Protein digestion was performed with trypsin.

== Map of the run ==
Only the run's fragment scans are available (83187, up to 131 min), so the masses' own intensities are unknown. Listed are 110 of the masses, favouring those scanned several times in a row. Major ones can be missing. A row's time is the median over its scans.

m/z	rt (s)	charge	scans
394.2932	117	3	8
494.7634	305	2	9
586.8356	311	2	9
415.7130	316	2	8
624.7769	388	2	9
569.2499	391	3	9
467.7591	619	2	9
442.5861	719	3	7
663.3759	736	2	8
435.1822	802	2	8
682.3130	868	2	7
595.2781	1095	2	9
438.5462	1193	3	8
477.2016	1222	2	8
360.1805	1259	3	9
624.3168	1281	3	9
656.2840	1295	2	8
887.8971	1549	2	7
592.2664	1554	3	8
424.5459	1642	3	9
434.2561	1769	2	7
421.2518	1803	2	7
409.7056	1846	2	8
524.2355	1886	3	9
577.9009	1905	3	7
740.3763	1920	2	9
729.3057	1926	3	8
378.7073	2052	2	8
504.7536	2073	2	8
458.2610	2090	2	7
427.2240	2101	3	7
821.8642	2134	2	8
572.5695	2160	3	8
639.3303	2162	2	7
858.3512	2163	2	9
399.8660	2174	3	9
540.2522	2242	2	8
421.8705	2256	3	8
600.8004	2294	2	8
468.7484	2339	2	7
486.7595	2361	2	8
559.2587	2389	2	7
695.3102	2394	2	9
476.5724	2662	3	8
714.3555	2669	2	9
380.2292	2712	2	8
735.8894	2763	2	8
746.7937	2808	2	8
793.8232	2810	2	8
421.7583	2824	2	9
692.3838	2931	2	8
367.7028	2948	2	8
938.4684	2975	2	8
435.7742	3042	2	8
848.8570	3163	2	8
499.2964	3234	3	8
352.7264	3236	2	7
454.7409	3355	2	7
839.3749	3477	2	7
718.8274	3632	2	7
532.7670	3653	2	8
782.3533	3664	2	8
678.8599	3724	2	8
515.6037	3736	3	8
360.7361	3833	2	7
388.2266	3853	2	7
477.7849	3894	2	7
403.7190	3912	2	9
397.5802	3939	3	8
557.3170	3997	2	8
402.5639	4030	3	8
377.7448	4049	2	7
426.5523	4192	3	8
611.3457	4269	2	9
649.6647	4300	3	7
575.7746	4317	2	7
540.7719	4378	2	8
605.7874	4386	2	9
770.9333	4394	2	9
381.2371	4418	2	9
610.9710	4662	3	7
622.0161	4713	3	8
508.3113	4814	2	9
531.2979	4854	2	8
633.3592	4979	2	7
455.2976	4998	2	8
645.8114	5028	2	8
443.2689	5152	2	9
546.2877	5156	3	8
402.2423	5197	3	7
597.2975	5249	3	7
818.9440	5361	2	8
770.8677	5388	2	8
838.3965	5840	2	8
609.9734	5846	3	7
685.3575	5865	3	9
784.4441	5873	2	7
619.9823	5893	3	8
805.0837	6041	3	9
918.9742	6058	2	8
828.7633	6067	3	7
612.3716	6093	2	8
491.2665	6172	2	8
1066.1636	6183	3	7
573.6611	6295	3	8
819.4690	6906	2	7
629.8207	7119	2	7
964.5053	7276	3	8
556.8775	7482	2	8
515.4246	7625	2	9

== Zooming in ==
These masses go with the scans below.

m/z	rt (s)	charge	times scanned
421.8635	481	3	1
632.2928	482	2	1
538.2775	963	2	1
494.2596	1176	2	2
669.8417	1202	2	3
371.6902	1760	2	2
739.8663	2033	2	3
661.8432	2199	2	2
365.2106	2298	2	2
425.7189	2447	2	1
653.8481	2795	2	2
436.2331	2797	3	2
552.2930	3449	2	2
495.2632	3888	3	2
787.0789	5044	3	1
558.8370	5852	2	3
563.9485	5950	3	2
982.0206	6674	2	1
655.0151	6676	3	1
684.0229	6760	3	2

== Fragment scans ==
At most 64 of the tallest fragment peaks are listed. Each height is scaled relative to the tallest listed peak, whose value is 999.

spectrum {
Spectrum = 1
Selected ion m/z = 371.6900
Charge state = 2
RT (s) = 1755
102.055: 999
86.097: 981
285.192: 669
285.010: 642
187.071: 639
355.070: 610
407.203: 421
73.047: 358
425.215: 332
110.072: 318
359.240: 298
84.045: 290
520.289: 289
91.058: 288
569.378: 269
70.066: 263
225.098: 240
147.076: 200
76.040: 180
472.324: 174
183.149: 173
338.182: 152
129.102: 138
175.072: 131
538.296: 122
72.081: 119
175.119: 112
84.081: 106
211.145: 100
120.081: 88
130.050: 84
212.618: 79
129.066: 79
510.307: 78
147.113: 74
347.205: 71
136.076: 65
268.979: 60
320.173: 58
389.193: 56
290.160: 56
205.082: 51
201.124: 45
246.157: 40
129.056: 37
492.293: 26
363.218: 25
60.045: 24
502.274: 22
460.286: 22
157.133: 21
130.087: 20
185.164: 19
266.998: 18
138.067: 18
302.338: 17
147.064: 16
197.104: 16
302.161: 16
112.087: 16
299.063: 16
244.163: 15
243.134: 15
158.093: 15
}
Candidate: HSISIEG
Probability: 0.95
Fragment assignments:
m/z 60.045: Imm-S
m/z 76.040: y1
m/z 84.045: Imm-E-H2O
m/z 86.097: Imm-L/I
m/z 102.055: Imm-E
m/z 110.072: Imm-H
m/z 187.071: y2-H2O
m/z 197.104: a2
m/z 205.082: y2
m/z 225.098: b2
m/z 320.173: b3-H2O
m/z 338.182: b3
m/z 407.203: b4-H2O
m/z 425.215: b4
m/z 510.307: a5
m/z 520.289: b5-H2O
m/z 538.296: b5

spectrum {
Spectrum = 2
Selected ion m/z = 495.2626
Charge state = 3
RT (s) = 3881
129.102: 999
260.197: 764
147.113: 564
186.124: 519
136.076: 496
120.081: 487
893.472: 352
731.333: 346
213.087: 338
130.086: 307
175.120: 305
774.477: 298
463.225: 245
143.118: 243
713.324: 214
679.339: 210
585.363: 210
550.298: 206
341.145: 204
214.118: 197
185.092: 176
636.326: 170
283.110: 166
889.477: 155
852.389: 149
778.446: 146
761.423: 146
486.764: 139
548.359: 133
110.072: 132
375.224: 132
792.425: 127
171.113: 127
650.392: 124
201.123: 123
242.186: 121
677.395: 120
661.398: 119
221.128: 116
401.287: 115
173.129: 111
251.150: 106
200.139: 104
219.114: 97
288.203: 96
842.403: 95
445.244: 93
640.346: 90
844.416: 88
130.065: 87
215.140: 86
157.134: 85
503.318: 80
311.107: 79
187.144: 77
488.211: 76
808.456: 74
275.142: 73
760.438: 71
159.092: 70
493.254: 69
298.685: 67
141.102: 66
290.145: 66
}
Candidate: unknown

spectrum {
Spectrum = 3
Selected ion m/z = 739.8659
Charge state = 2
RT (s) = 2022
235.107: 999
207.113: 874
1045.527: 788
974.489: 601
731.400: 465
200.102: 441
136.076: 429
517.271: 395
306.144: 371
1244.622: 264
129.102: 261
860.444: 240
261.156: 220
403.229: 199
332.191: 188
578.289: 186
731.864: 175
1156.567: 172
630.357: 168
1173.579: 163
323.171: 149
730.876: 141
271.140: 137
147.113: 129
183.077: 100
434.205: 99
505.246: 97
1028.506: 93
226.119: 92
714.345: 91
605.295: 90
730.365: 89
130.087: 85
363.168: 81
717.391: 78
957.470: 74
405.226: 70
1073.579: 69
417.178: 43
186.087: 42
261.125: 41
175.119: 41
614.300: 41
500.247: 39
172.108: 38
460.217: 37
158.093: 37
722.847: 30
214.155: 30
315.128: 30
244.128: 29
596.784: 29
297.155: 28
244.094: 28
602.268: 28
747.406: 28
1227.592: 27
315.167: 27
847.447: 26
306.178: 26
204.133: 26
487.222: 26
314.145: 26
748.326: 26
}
Candidate: AYAQANETINAANK
Probability: 0.99
Fragment assignments:
m/z 129.102: y1-H2O
m/z 130.087: y1-NH3
m/z 136.076: Imm-Y
m/z 147.113: y1
m/z 158.093: AN-CO internal
m/z 172.108: AQ-CO internal
m/z 186.087: AN internal
m/z 200.102: AQ internal
m/z 207.113: a2
m/z 235.107: b2
m/z 244.094: NE internal
m/z 244.128: y2-NH3
m/z 261.156: y2
m/z 271.140: AQA internal
m/z 306.144: b3
m/z 314.145: QAN internal
m/z 315.128: ANE internal
m/z 315.167: y3-NH3
m/z 332.191: y3
m/z 363.168: YAQ internal
m/z 403.229: y4
m/z 417.178: b4-NH3
m/z 434.205: b4
m/z 500.247: y5-NH3
m/z 505.246: b5
m/z 517.271: y5
m/z 578.289: y11-H2O(2+)
m/z 614.300: y12-NH3(2+)
m/z 630.357: y6
m/z 731.400: y7
m/z 748.326: b7
m/z 860.444: y8
m/z 957.470: y9-NH3
m/z 974.489: y9
m/z 1028.506: y10-NH3
m/z 1045.527: y10
m/z 1156.567: y11-NH3
m/z 1173.579: y11
m/z 1227.592: y12-NH3
m/z 1244.622: y12

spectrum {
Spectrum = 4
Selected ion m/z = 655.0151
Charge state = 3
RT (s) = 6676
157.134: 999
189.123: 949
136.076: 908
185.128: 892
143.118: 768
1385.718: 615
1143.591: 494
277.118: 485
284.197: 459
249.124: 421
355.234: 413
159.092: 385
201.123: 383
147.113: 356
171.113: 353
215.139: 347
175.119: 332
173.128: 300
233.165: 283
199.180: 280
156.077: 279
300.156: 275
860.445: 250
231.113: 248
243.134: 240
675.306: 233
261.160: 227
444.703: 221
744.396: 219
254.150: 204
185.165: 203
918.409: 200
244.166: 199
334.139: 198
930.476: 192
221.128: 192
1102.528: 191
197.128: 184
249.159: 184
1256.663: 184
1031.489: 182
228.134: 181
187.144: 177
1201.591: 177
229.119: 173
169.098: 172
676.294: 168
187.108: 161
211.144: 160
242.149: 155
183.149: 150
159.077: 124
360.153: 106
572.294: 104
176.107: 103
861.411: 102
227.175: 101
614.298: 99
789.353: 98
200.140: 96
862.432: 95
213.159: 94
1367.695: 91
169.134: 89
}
Candidate: AIVALTEDSKDIEIFEGL
Probability: 0.90
Fragment assignments:
m/z 157.134: a2
m/z 171.113: y2-H2O
m/z 185.128: b2
m/z 189.123: y2
m/z 284.197: b3
m/z 300.156: y3-H2O
m/z 334.139: FEG internal
m/z 355.234: b4
m/z 572.294: b11(2+)
m/z 1143.591: b11
m/z 1256.663: b12
m/z 1367.695: b13-H2O
m/z 1385.718: b13

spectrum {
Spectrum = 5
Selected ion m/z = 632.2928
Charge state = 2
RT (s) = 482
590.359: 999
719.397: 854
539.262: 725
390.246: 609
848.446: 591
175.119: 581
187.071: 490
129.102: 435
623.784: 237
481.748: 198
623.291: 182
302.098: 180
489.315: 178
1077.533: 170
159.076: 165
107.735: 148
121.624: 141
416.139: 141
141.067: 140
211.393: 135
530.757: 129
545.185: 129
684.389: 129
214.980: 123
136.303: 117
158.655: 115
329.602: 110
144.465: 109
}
Candidate: ADDNEETVSKR
Probability: 0.99
Fragment assignments:
m/z 159.076: a2
m/z 175.119: y1
m/z 187.071: b2
m/z 302.098: b3
m/z 390.246: y3
m/z 416.139: b4
m/z 481.748: y8(2+)
m/z 489.315: y4
m/z 539.262: y9(2+)
m/z 545.185: b5
m/z 590.359: y5
m/z 623.291: p-H2O(2+)
m/z 623.784: p-NH3(2+)
m/z 719.397: y6
m/z 848.446: y7

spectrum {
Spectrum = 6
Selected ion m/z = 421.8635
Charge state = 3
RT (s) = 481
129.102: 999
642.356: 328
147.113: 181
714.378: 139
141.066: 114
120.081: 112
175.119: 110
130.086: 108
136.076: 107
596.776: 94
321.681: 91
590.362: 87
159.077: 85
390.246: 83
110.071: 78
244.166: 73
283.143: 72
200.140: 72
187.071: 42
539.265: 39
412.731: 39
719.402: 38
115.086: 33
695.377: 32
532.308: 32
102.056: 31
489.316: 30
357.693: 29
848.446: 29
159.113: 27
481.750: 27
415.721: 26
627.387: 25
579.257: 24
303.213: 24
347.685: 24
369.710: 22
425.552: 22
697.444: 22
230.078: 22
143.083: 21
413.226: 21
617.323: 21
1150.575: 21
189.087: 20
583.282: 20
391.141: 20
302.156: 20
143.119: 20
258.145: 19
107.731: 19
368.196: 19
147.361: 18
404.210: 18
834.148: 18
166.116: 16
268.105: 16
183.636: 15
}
The same neutral mass as scan 5, at another charge and at about the same time. Recurring here: scan 5's y1, y3, y4, y5, y6, y7, y8(2+) and y9(2+).
Candidate: ADDNEETVSKR
Probability: 0.99
Fragment assignments:
m/z 102.056: Imm-E
m/z 159.077: a2
m/z 175.119: y1
m/z 187.071: b2
m/z 303.213: y2
m/z 390.246: y3
m/z 415.721: y7-H2O(2+)
m/z 481.750: y8(2+)
m/z 489.316: y4
m/z 539.265: y9(2+)
m/z 590.362: y5
m/z 596.776: y10(2+)
m/z 719.402: y6
m/z 848.446: y7

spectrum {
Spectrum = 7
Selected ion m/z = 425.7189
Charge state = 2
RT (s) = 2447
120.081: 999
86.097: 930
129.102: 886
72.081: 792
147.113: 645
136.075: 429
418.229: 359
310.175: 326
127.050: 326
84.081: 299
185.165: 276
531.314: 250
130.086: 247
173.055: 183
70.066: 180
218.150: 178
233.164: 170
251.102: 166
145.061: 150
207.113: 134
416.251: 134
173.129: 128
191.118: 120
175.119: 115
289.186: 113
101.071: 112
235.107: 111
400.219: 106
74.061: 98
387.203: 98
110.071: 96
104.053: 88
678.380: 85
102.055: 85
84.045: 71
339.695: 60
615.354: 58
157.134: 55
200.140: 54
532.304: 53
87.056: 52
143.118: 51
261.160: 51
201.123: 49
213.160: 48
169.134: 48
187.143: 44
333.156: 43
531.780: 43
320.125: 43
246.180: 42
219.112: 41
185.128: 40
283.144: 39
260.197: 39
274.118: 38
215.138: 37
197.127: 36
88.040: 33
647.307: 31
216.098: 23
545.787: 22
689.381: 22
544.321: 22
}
Candidate: GDFIEAAK
Probability: 0.99
Fragment assignments:
m/z 84.045: Imm-E-H2O
m/z 84.081: Imm-K-NH3
m/z 86.097: Imm-L/I
m/z 88.040: Imm-D
m/z 102.055: Imm-E
m/z 120.081: Imm-F
m/z 129.102: y1-H2O
m/z 130.086: y1-NH3
m/z 145.061: a2
m/z 147.113: y1
m/z 173.055: b2
m/z 200.140: y2-H2O
m/z 201.123: y2-NH3
m/z 218.150: y2
m/z 233.164: FI-CO internal
m/z 261.160: FI internal
m/z 289.186: y3
m/z 320.125: b3
m/z 339.695: y6(2+)
m/z 400.219: y4-H2O
m/z 418.229: y4
m/z 531.314: y5
m/z 678.380: y6

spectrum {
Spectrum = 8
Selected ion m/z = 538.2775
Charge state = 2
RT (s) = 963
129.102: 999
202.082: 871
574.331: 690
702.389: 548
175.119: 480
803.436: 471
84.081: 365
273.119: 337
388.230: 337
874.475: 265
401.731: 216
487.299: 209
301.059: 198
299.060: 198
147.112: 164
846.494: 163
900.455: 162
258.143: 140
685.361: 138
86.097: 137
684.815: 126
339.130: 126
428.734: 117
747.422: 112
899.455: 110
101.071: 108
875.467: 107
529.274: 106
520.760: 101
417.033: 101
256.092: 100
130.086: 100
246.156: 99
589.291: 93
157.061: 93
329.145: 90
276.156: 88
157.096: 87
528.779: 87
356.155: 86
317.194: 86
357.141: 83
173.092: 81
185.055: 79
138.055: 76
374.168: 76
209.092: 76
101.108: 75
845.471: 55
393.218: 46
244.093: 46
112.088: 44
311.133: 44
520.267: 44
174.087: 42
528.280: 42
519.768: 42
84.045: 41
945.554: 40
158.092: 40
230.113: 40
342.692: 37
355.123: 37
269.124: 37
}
Candidate: SNATQSVAAAR
Probability: 0.99
Fragment assignments:
m/z 84.045: Imm-Q-NH3
m/z 101.071: Imm-Q
m/z 112.088: Imm-R-NH3
m/z 158.092: y1-NH3
m/z 173.092: AT internal
m/z 174.087: a2
m/z 175.119: y1
m/z 185.055: b2-NH3
m/z 202.082: b2
m/z 230.113: TQ internal
m/z 246.156: y2
m/z 256.092: b3-NH3
m/z 258.143: SVA internal
m/z 273.119: b3
m/z 317.194: y3
m/z 342.692: y7-H2O(2+)
m/z 356.155: b4-H2O
m/z 357.141: b4-NH3
m/z 374.168: b4
m/z 388.230: y4
m/z 393.218: y8-H2O(2+)
m/z 428.734: y9-H2O(2+)
m/z 487.299: y5
m/z 529.274: p-H2O(2+)
m/z 574.331: y6
m/z 685.361: y7-NH3
m/z 702.389: y7
m/z 803.436: y8
m/z 874.475: y9

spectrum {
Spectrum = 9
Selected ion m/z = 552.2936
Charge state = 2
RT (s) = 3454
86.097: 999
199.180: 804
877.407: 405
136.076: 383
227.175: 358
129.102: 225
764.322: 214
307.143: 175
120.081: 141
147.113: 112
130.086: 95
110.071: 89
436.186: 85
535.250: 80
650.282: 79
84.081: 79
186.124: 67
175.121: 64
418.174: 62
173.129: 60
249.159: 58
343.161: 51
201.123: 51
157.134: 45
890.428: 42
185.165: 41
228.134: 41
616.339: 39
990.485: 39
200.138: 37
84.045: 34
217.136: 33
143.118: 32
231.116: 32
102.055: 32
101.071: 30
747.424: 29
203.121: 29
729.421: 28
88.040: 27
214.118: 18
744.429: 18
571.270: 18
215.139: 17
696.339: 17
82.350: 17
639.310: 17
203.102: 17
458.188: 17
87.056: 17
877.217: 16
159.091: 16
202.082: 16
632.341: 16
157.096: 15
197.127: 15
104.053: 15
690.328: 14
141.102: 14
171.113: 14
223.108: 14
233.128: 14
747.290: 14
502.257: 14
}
Candidate: LIINDVEC(cam)K
Probability: 0.99
Fragment assignments:
m/z 84.045: Imm-E-H2O
m/z 84.081: Imm-K-NH3
m/z 86.097: Imm-L/I
m/z 87.056: Imm-N
m/z 88.040: Imm-D
m/z 102.055: Imm-E
m/z 129.102: y1-H2O
m/z 130.086: y1-NH3
m/z 147.113: y1
m/z 199.180: a2
m/z 200.138: IN-CO internal
m/z 227.175: b2
m/z 228.134: IN internal
m/z 307.143: y2
m/z 343.161: IND internal
m/z 418.174: y3-H2O
m/z 436.186: y3
m/z 458.188: NDVE internal
m/z 535.250: y4
m/z 650.282: y5
m/z 747.290: y6-NH3
m/z 764.322: y6
m/z 877.407: y7
m/z 990.485: y8

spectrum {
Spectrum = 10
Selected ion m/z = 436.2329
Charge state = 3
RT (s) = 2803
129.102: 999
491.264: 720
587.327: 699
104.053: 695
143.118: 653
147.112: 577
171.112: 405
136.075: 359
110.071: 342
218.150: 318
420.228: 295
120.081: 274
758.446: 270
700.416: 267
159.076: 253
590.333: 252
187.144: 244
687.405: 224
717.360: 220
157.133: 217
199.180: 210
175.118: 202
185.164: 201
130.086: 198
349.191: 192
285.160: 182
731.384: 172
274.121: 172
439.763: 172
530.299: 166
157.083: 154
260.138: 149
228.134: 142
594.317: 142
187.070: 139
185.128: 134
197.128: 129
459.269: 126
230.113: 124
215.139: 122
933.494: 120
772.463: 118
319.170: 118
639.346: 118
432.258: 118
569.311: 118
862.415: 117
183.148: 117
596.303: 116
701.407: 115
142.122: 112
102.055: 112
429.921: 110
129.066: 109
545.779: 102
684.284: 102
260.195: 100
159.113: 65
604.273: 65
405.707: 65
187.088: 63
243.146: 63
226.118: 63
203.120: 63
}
Candidate: MNKTELVAAMAK
Probability: 0.99
Fragment assignments:
m/z 102.055: Imm-E
m/z 104.053: Imm-M
m/z 129.102: y1-H2O
m/z 130.086: y1-NH3
m/z 147.112: y1
m/z 218.150: y2
m/z 274.121: AAM internal
m/z 349.191: y3
m/z 420.228: y4
m/z 491.264: y5
m/z 590.333: y6
m/z 604.273: b5
m/z 717.360: b6

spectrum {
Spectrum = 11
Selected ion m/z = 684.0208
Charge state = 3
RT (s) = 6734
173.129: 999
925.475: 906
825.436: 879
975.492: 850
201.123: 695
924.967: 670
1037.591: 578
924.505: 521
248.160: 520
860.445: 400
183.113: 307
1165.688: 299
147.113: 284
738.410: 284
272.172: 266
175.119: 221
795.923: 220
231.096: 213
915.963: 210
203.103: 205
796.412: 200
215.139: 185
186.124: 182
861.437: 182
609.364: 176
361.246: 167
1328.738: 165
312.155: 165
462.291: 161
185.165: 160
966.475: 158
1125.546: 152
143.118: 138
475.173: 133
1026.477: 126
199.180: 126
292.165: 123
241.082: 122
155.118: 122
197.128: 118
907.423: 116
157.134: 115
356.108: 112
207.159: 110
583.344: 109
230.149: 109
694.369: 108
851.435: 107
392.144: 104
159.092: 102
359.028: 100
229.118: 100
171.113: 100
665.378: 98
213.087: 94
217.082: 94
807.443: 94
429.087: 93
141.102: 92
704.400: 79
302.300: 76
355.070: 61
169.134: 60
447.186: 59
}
Candidate: VTEEDFYKLVSEFTITK at M+1
Probability: 0.99
Fragment assignments:
m/z 147.113: y1
m/z 173.129: a2
m/z 183.113: b2-H2O
m/z 197.128: TI-H2O internal
m/z 201.123: b2
m/z 203.103: TE-CO internal
m/z 213.087: TE-H2O internal
m/z 215.139: TI internal
m/z 217.082: SE internal
m/z 230.149: y2-H2O
m/z 231.096: TE internal
m/z 248.160: y2
m/z 292.165: YK internal
m/z 312.155: b3-H2O
m/z 361.246: y3
m/z 392.144: EDF internal
m/z 462.291: y4
m/z 583.344: y10(2+)
m/z 609.364: y5
m/z 738.410: y6
m/z 795.923: y13(2+)
m/z 825.436: y7
m/z 851.435: y14-H2O(2+)
m/z 860.445: y14(2+)
m/z 915.963: y15-H2O(2+)
m/z 924.505: y8
m/z 924.967: y15(2+)
m/z 925.475: y15(2+)+i
m/z 966.475: y16-H2O(2+)
m/z 975.492: y16(2+)
m/z 1037.591: y9
m/z 1125.546: b9
m/z 1165.688: y10
m/z 1328.738: y11

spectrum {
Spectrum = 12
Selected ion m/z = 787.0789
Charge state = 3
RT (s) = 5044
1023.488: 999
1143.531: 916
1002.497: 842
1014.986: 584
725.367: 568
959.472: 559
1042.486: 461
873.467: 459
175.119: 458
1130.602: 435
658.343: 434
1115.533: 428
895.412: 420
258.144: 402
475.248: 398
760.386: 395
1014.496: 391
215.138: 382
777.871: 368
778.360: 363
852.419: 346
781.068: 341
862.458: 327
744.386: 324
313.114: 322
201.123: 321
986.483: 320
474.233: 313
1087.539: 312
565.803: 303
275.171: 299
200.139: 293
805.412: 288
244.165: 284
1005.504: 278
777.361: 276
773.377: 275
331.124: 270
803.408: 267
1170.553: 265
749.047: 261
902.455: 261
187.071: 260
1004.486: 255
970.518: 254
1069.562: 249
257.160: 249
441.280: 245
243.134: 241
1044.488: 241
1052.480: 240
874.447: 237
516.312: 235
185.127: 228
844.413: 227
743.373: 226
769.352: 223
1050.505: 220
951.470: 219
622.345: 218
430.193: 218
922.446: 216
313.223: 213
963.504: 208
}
Candidate: LAKQDVSEDEIKELEDQIQK at M+1
Probability: 0.99
Fragment assignments:
m/z 185.127: b2
m/z 200.139: AK internal
m/z 215.138: EI-CO internal
m/z 243.134: EI internal
m/z 257.160: y2-H2O
m/z 258.144: y2-NH3
m/z 275.171: y2
m/z 313.223: b3
m/z 430.193: QDVS internal
m/z 441.280: b4
m/z 516.312: y4
m/z 565.803: y9(2+)
m/z 622.345: y10(2+)
m/z 725.367: y18(3+)
m/z 743.373: b13(2+)
m/z 744.386: y12(2+)
m/z 749.047: y19(3+)
m/z 760.386: y6
m/z 781.068: p-NH3(3+)
m/z 852.419: y14(2+)
m/z 873.467: y7
m/z 959.472: y16(2+)
m/z 986.483: b9
m/z 1002.497: y8
m/z 1014.496: y17-H2O(2+)
m/z 1014.986: y17-NH3(2+)
m/z 1023.488: y17(2+)
m/z 1087.539: y18(2+)
m/z 1115.533: b10
m/z 1130.602: y9

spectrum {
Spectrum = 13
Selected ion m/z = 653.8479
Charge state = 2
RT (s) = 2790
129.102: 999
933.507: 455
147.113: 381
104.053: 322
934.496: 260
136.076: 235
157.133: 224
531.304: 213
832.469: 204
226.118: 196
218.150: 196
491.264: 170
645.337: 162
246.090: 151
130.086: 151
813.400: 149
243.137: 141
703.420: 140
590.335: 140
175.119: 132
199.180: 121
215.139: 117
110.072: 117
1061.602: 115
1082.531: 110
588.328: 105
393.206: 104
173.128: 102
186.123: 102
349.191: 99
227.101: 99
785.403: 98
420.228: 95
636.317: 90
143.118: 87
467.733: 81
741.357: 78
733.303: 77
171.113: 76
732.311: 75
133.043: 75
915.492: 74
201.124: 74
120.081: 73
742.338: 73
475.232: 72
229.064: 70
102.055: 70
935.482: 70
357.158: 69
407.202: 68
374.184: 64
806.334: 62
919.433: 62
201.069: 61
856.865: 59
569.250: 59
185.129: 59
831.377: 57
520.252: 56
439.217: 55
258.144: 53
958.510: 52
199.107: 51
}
The same neutral mass as scan 10, at another charge and at about the same time. The peaks in common include scan 10's y1, y2, y3, y4, y5 and y6.
Candidate: MNKTELVAAMAK
Probability: 0.99
Fragment assignments:
m/z 102.055: Imm-E
m/z 104.053: Imm-M
m/z 129.102: y1-H2O
m/z 130.086: y1-NH3
m/z 143.118: VA-CO internal
m/z 147.113: y1
m/z 171.113: VA internal
m/z 201.124: y2-NH3
m/z 218.150: y2
m/z 229.064: b2-NH3
m/z 246.090: b2
m/z 349.191: y3
m/z 357.158: b3-NH3
m/z 374.184: b3
m/z 420.228: y4
m/z 475.232: b4
m/z 491.264: y5
m/z 531.304: y10(2+)
m/z 588.328: y11(2+)
m/z 590.335: y6
m/z 645.337: p-NH3(2+)
m/z 703.420: y7
m/z 832.469: y8
m/z 915.492: y9-H2O
m/z 933.507: y9
m/z 958.510: b9
m/z 1061.602: y10

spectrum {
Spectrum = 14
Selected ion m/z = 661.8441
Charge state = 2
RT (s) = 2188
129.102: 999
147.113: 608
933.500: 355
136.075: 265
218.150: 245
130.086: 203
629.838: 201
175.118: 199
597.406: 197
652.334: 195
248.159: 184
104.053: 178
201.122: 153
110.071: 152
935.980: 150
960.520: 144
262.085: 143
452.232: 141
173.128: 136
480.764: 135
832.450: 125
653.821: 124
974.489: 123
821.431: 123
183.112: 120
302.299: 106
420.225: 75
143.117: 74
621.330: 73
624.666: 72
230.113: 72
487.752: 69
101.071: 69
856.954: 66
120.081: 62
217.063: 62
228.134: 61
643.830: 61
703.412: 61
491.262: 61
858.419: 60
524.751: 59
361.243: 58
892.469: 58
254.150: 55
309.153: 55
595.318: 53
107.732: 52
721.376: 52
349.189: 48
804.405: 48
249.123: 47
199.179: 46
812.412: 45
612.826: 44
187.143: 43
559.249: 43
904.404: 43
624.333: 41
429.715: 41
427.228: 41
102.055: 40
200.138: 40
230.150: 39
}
Relative to scan 13, this peptide measures about 15.99 Da heavier. Recurring here: that scan's y1, y2, y3, y4, y5, y7, y8 and y9. Shifted by that mass: scan 13's b2 to 262.085, b9 to 974.489.
Candidate: M(ox)NKTELVAAMAK
Probability: 0.99
Fragment assignments:
m/z 102.055: Imm-E
m/z 104.053: Imm-M
m/z 129.102: y1-H2O
m/z 130.086: y1-NH3
m/z 147.113: y1
m/z 200.138: y2-H2O
m/z 201.122: y2-NH3
m/z 218.150: y2
m/z 262.085: b2
m/z 349.189: y3
m/z 420.225: y4
m/z 427.228: b4-CH4SO
m/z 452.232: b8(2+)
m/z 487.752: b9(2+)
m/z 491.262: y5
m/z 629.838: p-CH4SO(2+)
m/z 703.412: y7
m/z 832.450: y8
m/z 933.500: y9
m/z 974.489: b9

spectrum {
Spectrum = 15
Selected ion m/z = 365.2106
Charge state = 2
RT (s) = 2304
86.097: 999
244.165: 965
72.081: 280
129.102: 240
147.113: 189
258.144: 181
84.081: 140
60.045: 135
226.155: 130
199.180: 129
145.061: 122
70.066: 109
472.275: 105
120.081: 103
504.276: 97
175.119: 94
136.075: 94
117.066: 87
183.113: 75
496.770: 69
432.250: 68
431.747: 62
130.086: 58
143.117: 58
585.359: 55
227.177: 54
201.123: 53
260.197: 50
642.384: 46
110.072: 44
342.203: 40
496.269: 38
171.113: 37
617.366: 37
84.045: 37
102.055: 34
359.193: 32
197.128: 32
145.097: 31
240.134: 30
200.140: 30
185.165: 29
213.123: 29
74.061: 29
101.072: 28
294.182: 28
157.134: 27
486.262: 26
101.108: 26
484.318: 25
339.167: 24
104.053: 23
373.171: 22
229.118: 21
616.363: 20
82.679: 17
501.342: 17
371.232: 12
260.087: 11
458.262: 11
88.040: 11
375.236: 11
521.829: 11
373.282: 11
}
Candidate: SLGIDPK
Probability: 0.99
Fragment assignments:
m/z 60.045: a1
m/z 70.066: Imm-P
m/z 84.081: Imm-K-NH3
m/z 86.097: Imm-L/I
m/z 88.040: Imm-D
m/z 101.108: Imm-K
m/z 129.102: y1-H2O
m/z 130.086: y1-NH3
m/z 143.117: LG-CO internal
m/z 147.113: y1
m/z 171.113: LG internal
m/z 183.113: b2-H2O
m/z 201.123: b2
m/z 226.155: y2-H2O
m/z 229.118: ID internal
m/z 240.134: b3-H2O
m/z 244.165: y2
m/z 258.144: b3
m/z 359.193: y3
m/z 371.232: b4
m/z 458.262: a5
m/z 472.275: y4
m/z 486.262: b5
m/z 642.384: y6

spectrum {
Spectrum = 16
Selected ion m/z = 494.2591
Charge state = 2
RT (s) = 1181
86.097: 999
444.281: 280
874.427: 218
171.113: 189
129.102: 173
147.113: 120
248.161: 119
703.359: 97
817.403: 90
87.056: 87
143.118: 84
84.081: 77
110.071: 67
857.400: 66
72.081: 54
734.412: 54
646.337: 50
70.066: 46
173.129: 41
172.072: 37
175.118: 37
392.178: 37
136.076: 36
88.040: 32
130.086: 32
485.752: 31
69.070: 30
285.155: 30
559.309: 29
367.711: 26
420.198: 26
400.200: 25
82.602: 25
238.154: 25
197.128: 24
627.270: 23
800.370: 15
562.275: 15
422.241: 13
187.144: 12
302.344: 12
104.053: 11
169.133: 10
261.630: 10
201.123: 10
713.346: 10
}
Candidate: IGNGSDPVTK
Probability: 0.99
Fragment assignments:
m/z 70.066: Imm-P
m/z 72.081: Imm-V
m/z 84.081: Imm-K-NH3
m/z 86.097: Imm-L/I
m/z 87.056: Imm-N
m/z 88.040: Imm-D
m/z 129.102: y1-H2O
m/z 130.086: y1-NH3
m/z 143.118: a2
m/z 147.113: y1
m/z 169.133: PV-CO internal
m/z 171.113: b2
m/z 172.072: GN internal
m/z 173.129: VT-CO internal
m/z 197.128: PV internal
m/z 201.123: VT internal
m/z 248.161: y2
m/z 285.155: b3
m/z 400.200: y8-H2O(2+)
m/z 444.281: y4
m/z 559.309: y5
m/z 646.337: y6
m/z 703.359: y7
m/z 800.370: y8-NH3
m/z 817.403: y8
m/z 857.400: y9-NH3
m/z 874.427: y9

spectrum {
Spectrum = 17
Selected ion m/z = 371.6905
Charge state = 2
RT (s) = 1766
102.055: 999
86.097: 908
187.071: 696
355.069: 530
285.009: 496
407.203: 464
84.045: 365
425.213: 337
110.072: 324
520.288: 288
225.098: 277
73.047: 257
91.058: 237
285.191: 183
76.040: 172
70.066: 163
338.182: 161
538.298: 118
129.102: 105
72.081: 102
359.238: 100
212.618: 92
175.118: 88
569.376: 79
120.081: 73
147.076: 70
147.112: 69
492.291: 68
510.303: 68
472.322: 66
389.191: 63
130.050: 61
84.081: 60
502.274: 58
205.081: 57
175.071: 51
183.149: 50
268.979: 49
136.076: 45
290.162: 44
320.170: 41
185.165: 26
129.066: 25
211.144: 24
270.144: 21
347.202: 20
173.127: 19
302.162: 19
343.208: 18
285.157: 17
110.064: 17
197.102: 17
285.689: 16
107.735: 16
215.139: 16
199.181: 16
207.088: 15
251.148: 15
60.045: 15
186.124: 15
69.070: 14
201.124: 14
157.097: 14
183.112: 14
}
The same precursor as scan 1 and at about the same time. Recurring here: scan 1's b2, b3, b4, b5, y1 and y2.
Candidate: HSISIEG
Probability: 0.95
Fragment assignments:
m/z 60.045: Imm-S
m/z 76.040: y1
m/z 84.045: Imm-E-H2O
m/z 86.097: Imm-L/I
m/z 102.055: Imm-E
m/z 110.072: Imm-H
m/z 173.127: SI-CO internal
m/z 183.112: SI-H2O internal
m/z 187.071: y2-H2O
m/z 197.102: a2
m/z 201.124: SI internal
m/z 205.081: y2
m/z 207.088: b2-H2O
m/z 225.098: b2
m/z 320.170: b3-H2O
m/z 338.182: b3
m/z 407.203: b4-H2O
m/z 425.213: b4
m/z 510.303: a5
m/z 520.288: b5-H2O
m/z 538.298: b5

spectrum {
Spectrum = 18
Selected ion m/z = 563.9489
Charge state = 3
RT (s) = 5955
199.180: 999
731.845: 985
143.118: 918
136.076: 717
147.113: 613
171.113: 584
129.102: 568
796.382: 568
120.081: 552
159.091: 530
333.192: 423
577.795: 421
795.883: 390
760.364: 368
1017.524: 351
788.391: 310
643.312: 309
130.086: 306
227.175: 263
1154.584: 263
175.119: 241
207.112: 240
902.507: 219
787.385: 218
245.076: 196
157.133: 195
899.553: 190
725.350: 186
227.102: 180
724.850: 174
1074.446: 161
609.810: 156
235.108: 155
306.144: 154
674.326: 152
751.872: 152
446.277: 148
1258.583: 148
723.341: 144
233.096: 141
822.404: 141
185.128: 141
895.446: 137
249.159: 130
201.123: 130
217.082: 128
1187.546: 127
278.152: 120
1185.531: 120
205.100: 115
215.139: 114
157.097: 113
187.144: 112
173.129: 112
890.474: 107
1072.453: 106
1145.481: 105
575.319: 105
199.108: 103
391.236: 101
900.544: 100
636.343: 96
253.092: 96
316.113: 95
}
Candidate: VAAYMHDLDVELWK
Probability: 0.99
Fragment assignments:
m/z 129.102: y1-H2O
m/z 130.086: y1-NH3
m/z 136.076: Imm-Y
m/z 143.118: a2
m/z 147.113: y1
m/z 159.091: Imm-W
m/z 171.113: b2
m/z 207.112: AY-CO internal
m/z 235.108: AY internal
m/z 253.092: HD internal
m/z 306.144: AAY internal
m/z 333.192: y2
m/z 446.277: y3
m/z 575.319: y4
m/z 577.795: y9(2+)
m/z 643.312: y10(2+)
m/z 724.850: y11(2+)
m/z 725.350: y11(2+)+i
m/z 760.364: y12(2+)
m/z 795.883: y13(2+)
m/z 796.382: y13(2+)+i
m/z 1017.524: y8
m/z 1154.584: y9

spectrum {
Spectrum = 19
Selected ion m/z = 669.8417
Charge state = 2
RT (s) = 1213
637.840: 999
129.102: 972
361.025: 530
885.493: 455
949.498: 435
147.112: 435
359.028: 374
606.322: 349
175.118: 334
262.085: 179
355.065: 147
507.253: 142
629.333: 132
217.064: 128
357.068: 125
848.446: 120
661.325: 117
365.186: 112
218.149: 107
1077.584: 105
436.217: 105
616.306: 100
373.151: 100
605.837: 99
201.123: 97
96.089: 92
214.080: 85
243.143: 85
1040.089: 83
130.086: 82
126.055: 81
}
Against scan 14, this peptide measures about 16.00 Da heavier. The peaks in common include scan 14's b2, y1 and y2. Shifted by that mass: scan 14's y3 to 365.186, y4 to 436.217, y5 to 507.253, y8 to 848.446, y9 to 949.498.
Candidate: M(ox)NKTELVAAM(ox)AK
Probability: 0.99
Fragment assignments:
m/z 129.102: y1-H2O
m/z 130.086: y1-NH3
m/z 147.112: y1
m/z 201.123: y2-NH3
m/z 218.149: y2
m/z 262.085: b2
m/z 365.186: y3
m/z 373.151: b3-NH3
m/z 436.217: y4
m/z 507.253: y5
m/z 606.322: y6
m/z 637.840: p-CH4SO(2+)
m/z 661.325: p-NH3(2+)
m/z 848.446: y8
m/z 885.493: y9-CH4SO
m/z 949.498: y9
m/z 1077.584: y10

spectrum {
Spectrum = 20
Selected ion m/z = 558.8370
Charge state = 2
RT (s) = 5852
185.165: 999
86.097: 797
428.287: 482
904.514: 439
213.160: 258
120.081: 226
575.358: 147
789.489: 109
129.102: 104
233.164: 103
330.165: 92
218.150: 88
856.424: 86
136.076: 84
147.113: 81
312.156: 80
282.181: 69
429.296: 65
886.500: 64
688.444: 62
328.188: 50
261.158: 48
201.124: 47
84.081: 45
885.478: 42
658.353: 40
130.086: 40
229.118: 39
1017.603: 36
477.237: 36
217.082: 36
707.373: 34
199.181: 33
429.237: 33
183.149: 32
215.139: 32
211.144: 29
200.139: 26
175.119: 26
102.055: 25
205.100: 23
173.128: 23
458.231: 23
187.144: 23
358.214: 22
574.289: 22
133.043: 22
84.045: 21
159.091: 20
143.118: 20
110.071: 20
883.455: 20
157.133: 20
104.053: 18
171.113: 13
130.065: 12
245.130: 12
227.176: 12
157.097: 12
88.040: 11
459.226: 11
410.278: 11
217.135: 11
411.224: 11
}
Candidate: VIDTLFPIAK
Probability: 0.99
Fragment assignments:
m/z 84.081: Imm-K-NH3
m/z 86.097: Imm-L/I
m/z 88.040: Imm-D
m/z 120.081: Imm-F
m/z 129.102: y1-H2O
m/z 130.086: y1-NH3
m/z 147.113: y1
m/z 183.149: PI-CO internal
m/z 185.165: a2
m/z 187.144: TL-CO internal
m/z 200.139: y2-H2O
m/z 201.124: y2-NH3
m/z 211.144: PI internal
m/z 213.160: b2
m/z 215.139: TL internal
m/z 217.082: DT internal
m/z 217.135: FP-CO internal
m/z 218.150: y2
m/z 229.118: ID internal
m/z 233.164: LF-CO internal
m/z 245.130: FP internal
m/z 261.158: LF internal
m/z 282.181: PIA internal
m/z 312.156: IDT-H2O internal
m/z 328.188: b3
m/z 330.165: IDT internal
m/z 358.214: LFP internal
m/z 410.278: y4-H2O
m/z 411.224: b4-H2O
m/z 428.287: y4
m/z 429.237: b4
m/z 477.237: DTLF internal
m/z 575.358: y5
m/z 688.444: y6
m/z 789.489: y7
m/z 886.500: y8-H2O
m/z 904.514: y8
m/z 1017.603: y9

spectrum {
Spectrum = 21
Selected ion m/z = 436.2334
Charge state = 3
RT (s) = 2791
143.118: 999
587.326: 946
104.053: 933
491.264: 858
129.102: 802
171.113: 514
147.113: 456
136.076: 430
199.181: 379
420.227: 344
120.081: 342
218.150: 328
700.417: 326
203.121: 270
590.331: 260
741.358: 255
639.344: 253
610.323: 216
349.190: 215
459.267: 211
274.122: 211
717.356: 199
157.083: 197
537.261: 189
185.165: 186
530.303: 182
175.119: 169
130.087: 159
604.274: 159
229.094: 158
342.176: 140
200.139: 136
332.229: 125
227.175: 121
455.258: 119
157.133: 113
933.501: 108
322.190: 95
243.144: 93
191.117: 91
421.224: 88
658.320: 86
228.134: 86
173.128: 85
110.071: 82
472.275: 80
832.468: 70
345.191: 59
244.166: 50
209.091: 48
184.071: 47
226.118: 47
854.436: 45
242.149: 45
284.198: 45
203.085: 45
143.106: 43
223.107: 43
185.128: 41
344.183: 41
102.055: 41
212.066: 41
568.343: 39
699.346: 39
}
The same precursor as scan 10 and at about the same time. Shared peaks include that scan's b5, b6, y1, y2, y3, y4, y5 and y6.
Candidate: MNKTELVAAMAK
Probability: 0.99
Fragment assignments:
m/z 102.055: Imm-E
m/z 104.053: Imm-M
m/z 129.102: y1-H2O
m/z 130.087: y1-NH3
m/z 147.113: y1
m/z 200.139: y2-H2O
m/z 218.150: y2
m/z 242.149: VAA internal
m/z 274.122: AAM internal
m/z 284.198: LVA internal
m/z 344.183: TEL internal
m/z 349.190: y3
m/z 420.227: y4
m/z 472.275: KTEL internal
m/z 491.264: y5
m/z 590.331: y6
m/z 604.274: b5
m/z 699.346: b6-H2O
m/z 717.356: b6
m/z 933.501: y9

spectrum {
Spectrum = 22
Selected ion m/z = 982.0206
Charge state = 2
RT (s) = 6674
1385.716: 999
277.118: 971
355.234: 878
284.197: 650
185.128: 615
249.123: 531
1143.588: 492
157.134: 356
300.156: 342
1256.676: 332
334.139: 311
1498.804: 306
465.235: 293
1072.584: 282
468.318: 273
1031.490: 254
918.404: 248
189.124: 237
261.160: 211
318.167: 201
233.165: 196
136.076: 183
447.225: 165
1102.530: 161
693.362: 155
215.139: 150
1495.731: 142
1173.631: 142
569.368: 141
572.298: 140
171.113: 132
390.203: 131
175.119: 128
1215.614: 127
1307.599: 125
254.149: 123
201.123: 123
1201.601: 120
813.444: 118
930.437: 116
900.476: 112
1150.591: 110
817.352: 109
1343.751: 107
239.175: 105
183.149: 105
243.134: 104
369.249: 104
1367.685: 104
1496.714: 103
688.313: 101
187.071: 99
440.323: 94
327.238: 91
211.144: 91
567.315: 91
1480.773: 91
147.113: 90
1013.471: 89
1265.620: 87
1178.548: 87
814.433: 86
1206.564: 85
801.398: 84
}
The same neutral mass as scan 4, at another charge and at about the same time. Shared peaks include that scan's b2, b3, b4, b11, b11(2+), b12, b13 and y2.
Candidate: AIVALTEDSKDIEIFEGL
Probability: 0.99
Fragment assignments:
m/z 157.134: a2
m/z 171.113: y2-H2O
m/z 185.128: b2
m/z 187.071: EG internal
m/z 189.124: y2
m/z 215.139: LT internal
m/z 233.165: IF-CO internal
m/z 243.134: IE internal
m/z 249.123: FE-CO internal
m/z 261.160: IF internal
m/z 277.118: FE internal
m/z 284.197: b3
m/z 300.156: y3-H2O
m/z 318.167: y3
m/z 327.238: a4
m/z 334.139: FEG internal
m/z 355.234: b4
m/z 390.203: EIF internal
m/z 440.323: a5
m/z 447.225: y4-H2O
m/z 465.235: y4
m/z 468.318: b5
m/z 569.368: b6
m/z 572.298: b11(2+)
m/z 693.362: b13(2+)
m/z 813.444: b8
m/z 814.433: b15-H2O(2+)
m/z 900.476: b9
m/z 1143.588: b11
m/z 1150.591: y10
m/z 1256.676: b12
m/z 1265.620: y11
m/z 1385.716: b13
m/z 1495.731: y13
m/z 1498.804: b14

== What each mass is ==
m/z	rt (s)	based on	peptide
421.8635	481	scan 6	ADDNEETVSKR
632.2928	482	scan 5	ADDNEETVSKR
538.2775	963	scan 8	SNATQSVAAAR
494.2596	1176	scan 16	IGNGSDPVTK
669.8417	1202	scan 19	M(ox)NKTELVAAM(ox)AK
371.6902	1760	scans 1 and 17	HSISIEG
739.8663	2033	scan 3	AYAQANETINAANK
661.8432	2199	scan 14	M(ox)NKTELVAAMAK
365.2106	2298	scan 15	SLGIDPK
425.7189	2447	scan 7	GDFIEAAK
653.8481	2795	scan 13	MNKTELVAAMAK
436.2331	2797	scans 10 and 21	MNKTELVAAMAK
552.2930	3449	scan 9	LIINDVEC(cam)K
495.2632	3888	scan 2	unknown
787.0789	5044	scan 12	LAKQDVSEDEIKELEDQIQK at M+1
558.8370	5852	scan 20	VIDTLFPIAK
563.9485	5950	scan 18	VAAYMHDLDVELWK
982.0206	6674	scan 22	AIVALTEDSKDIEIFEGL
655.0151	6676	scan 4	AIVALTEDSKDIEIFEGL
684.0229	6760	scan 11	VTEEDFYKLVSEFTITK at M+1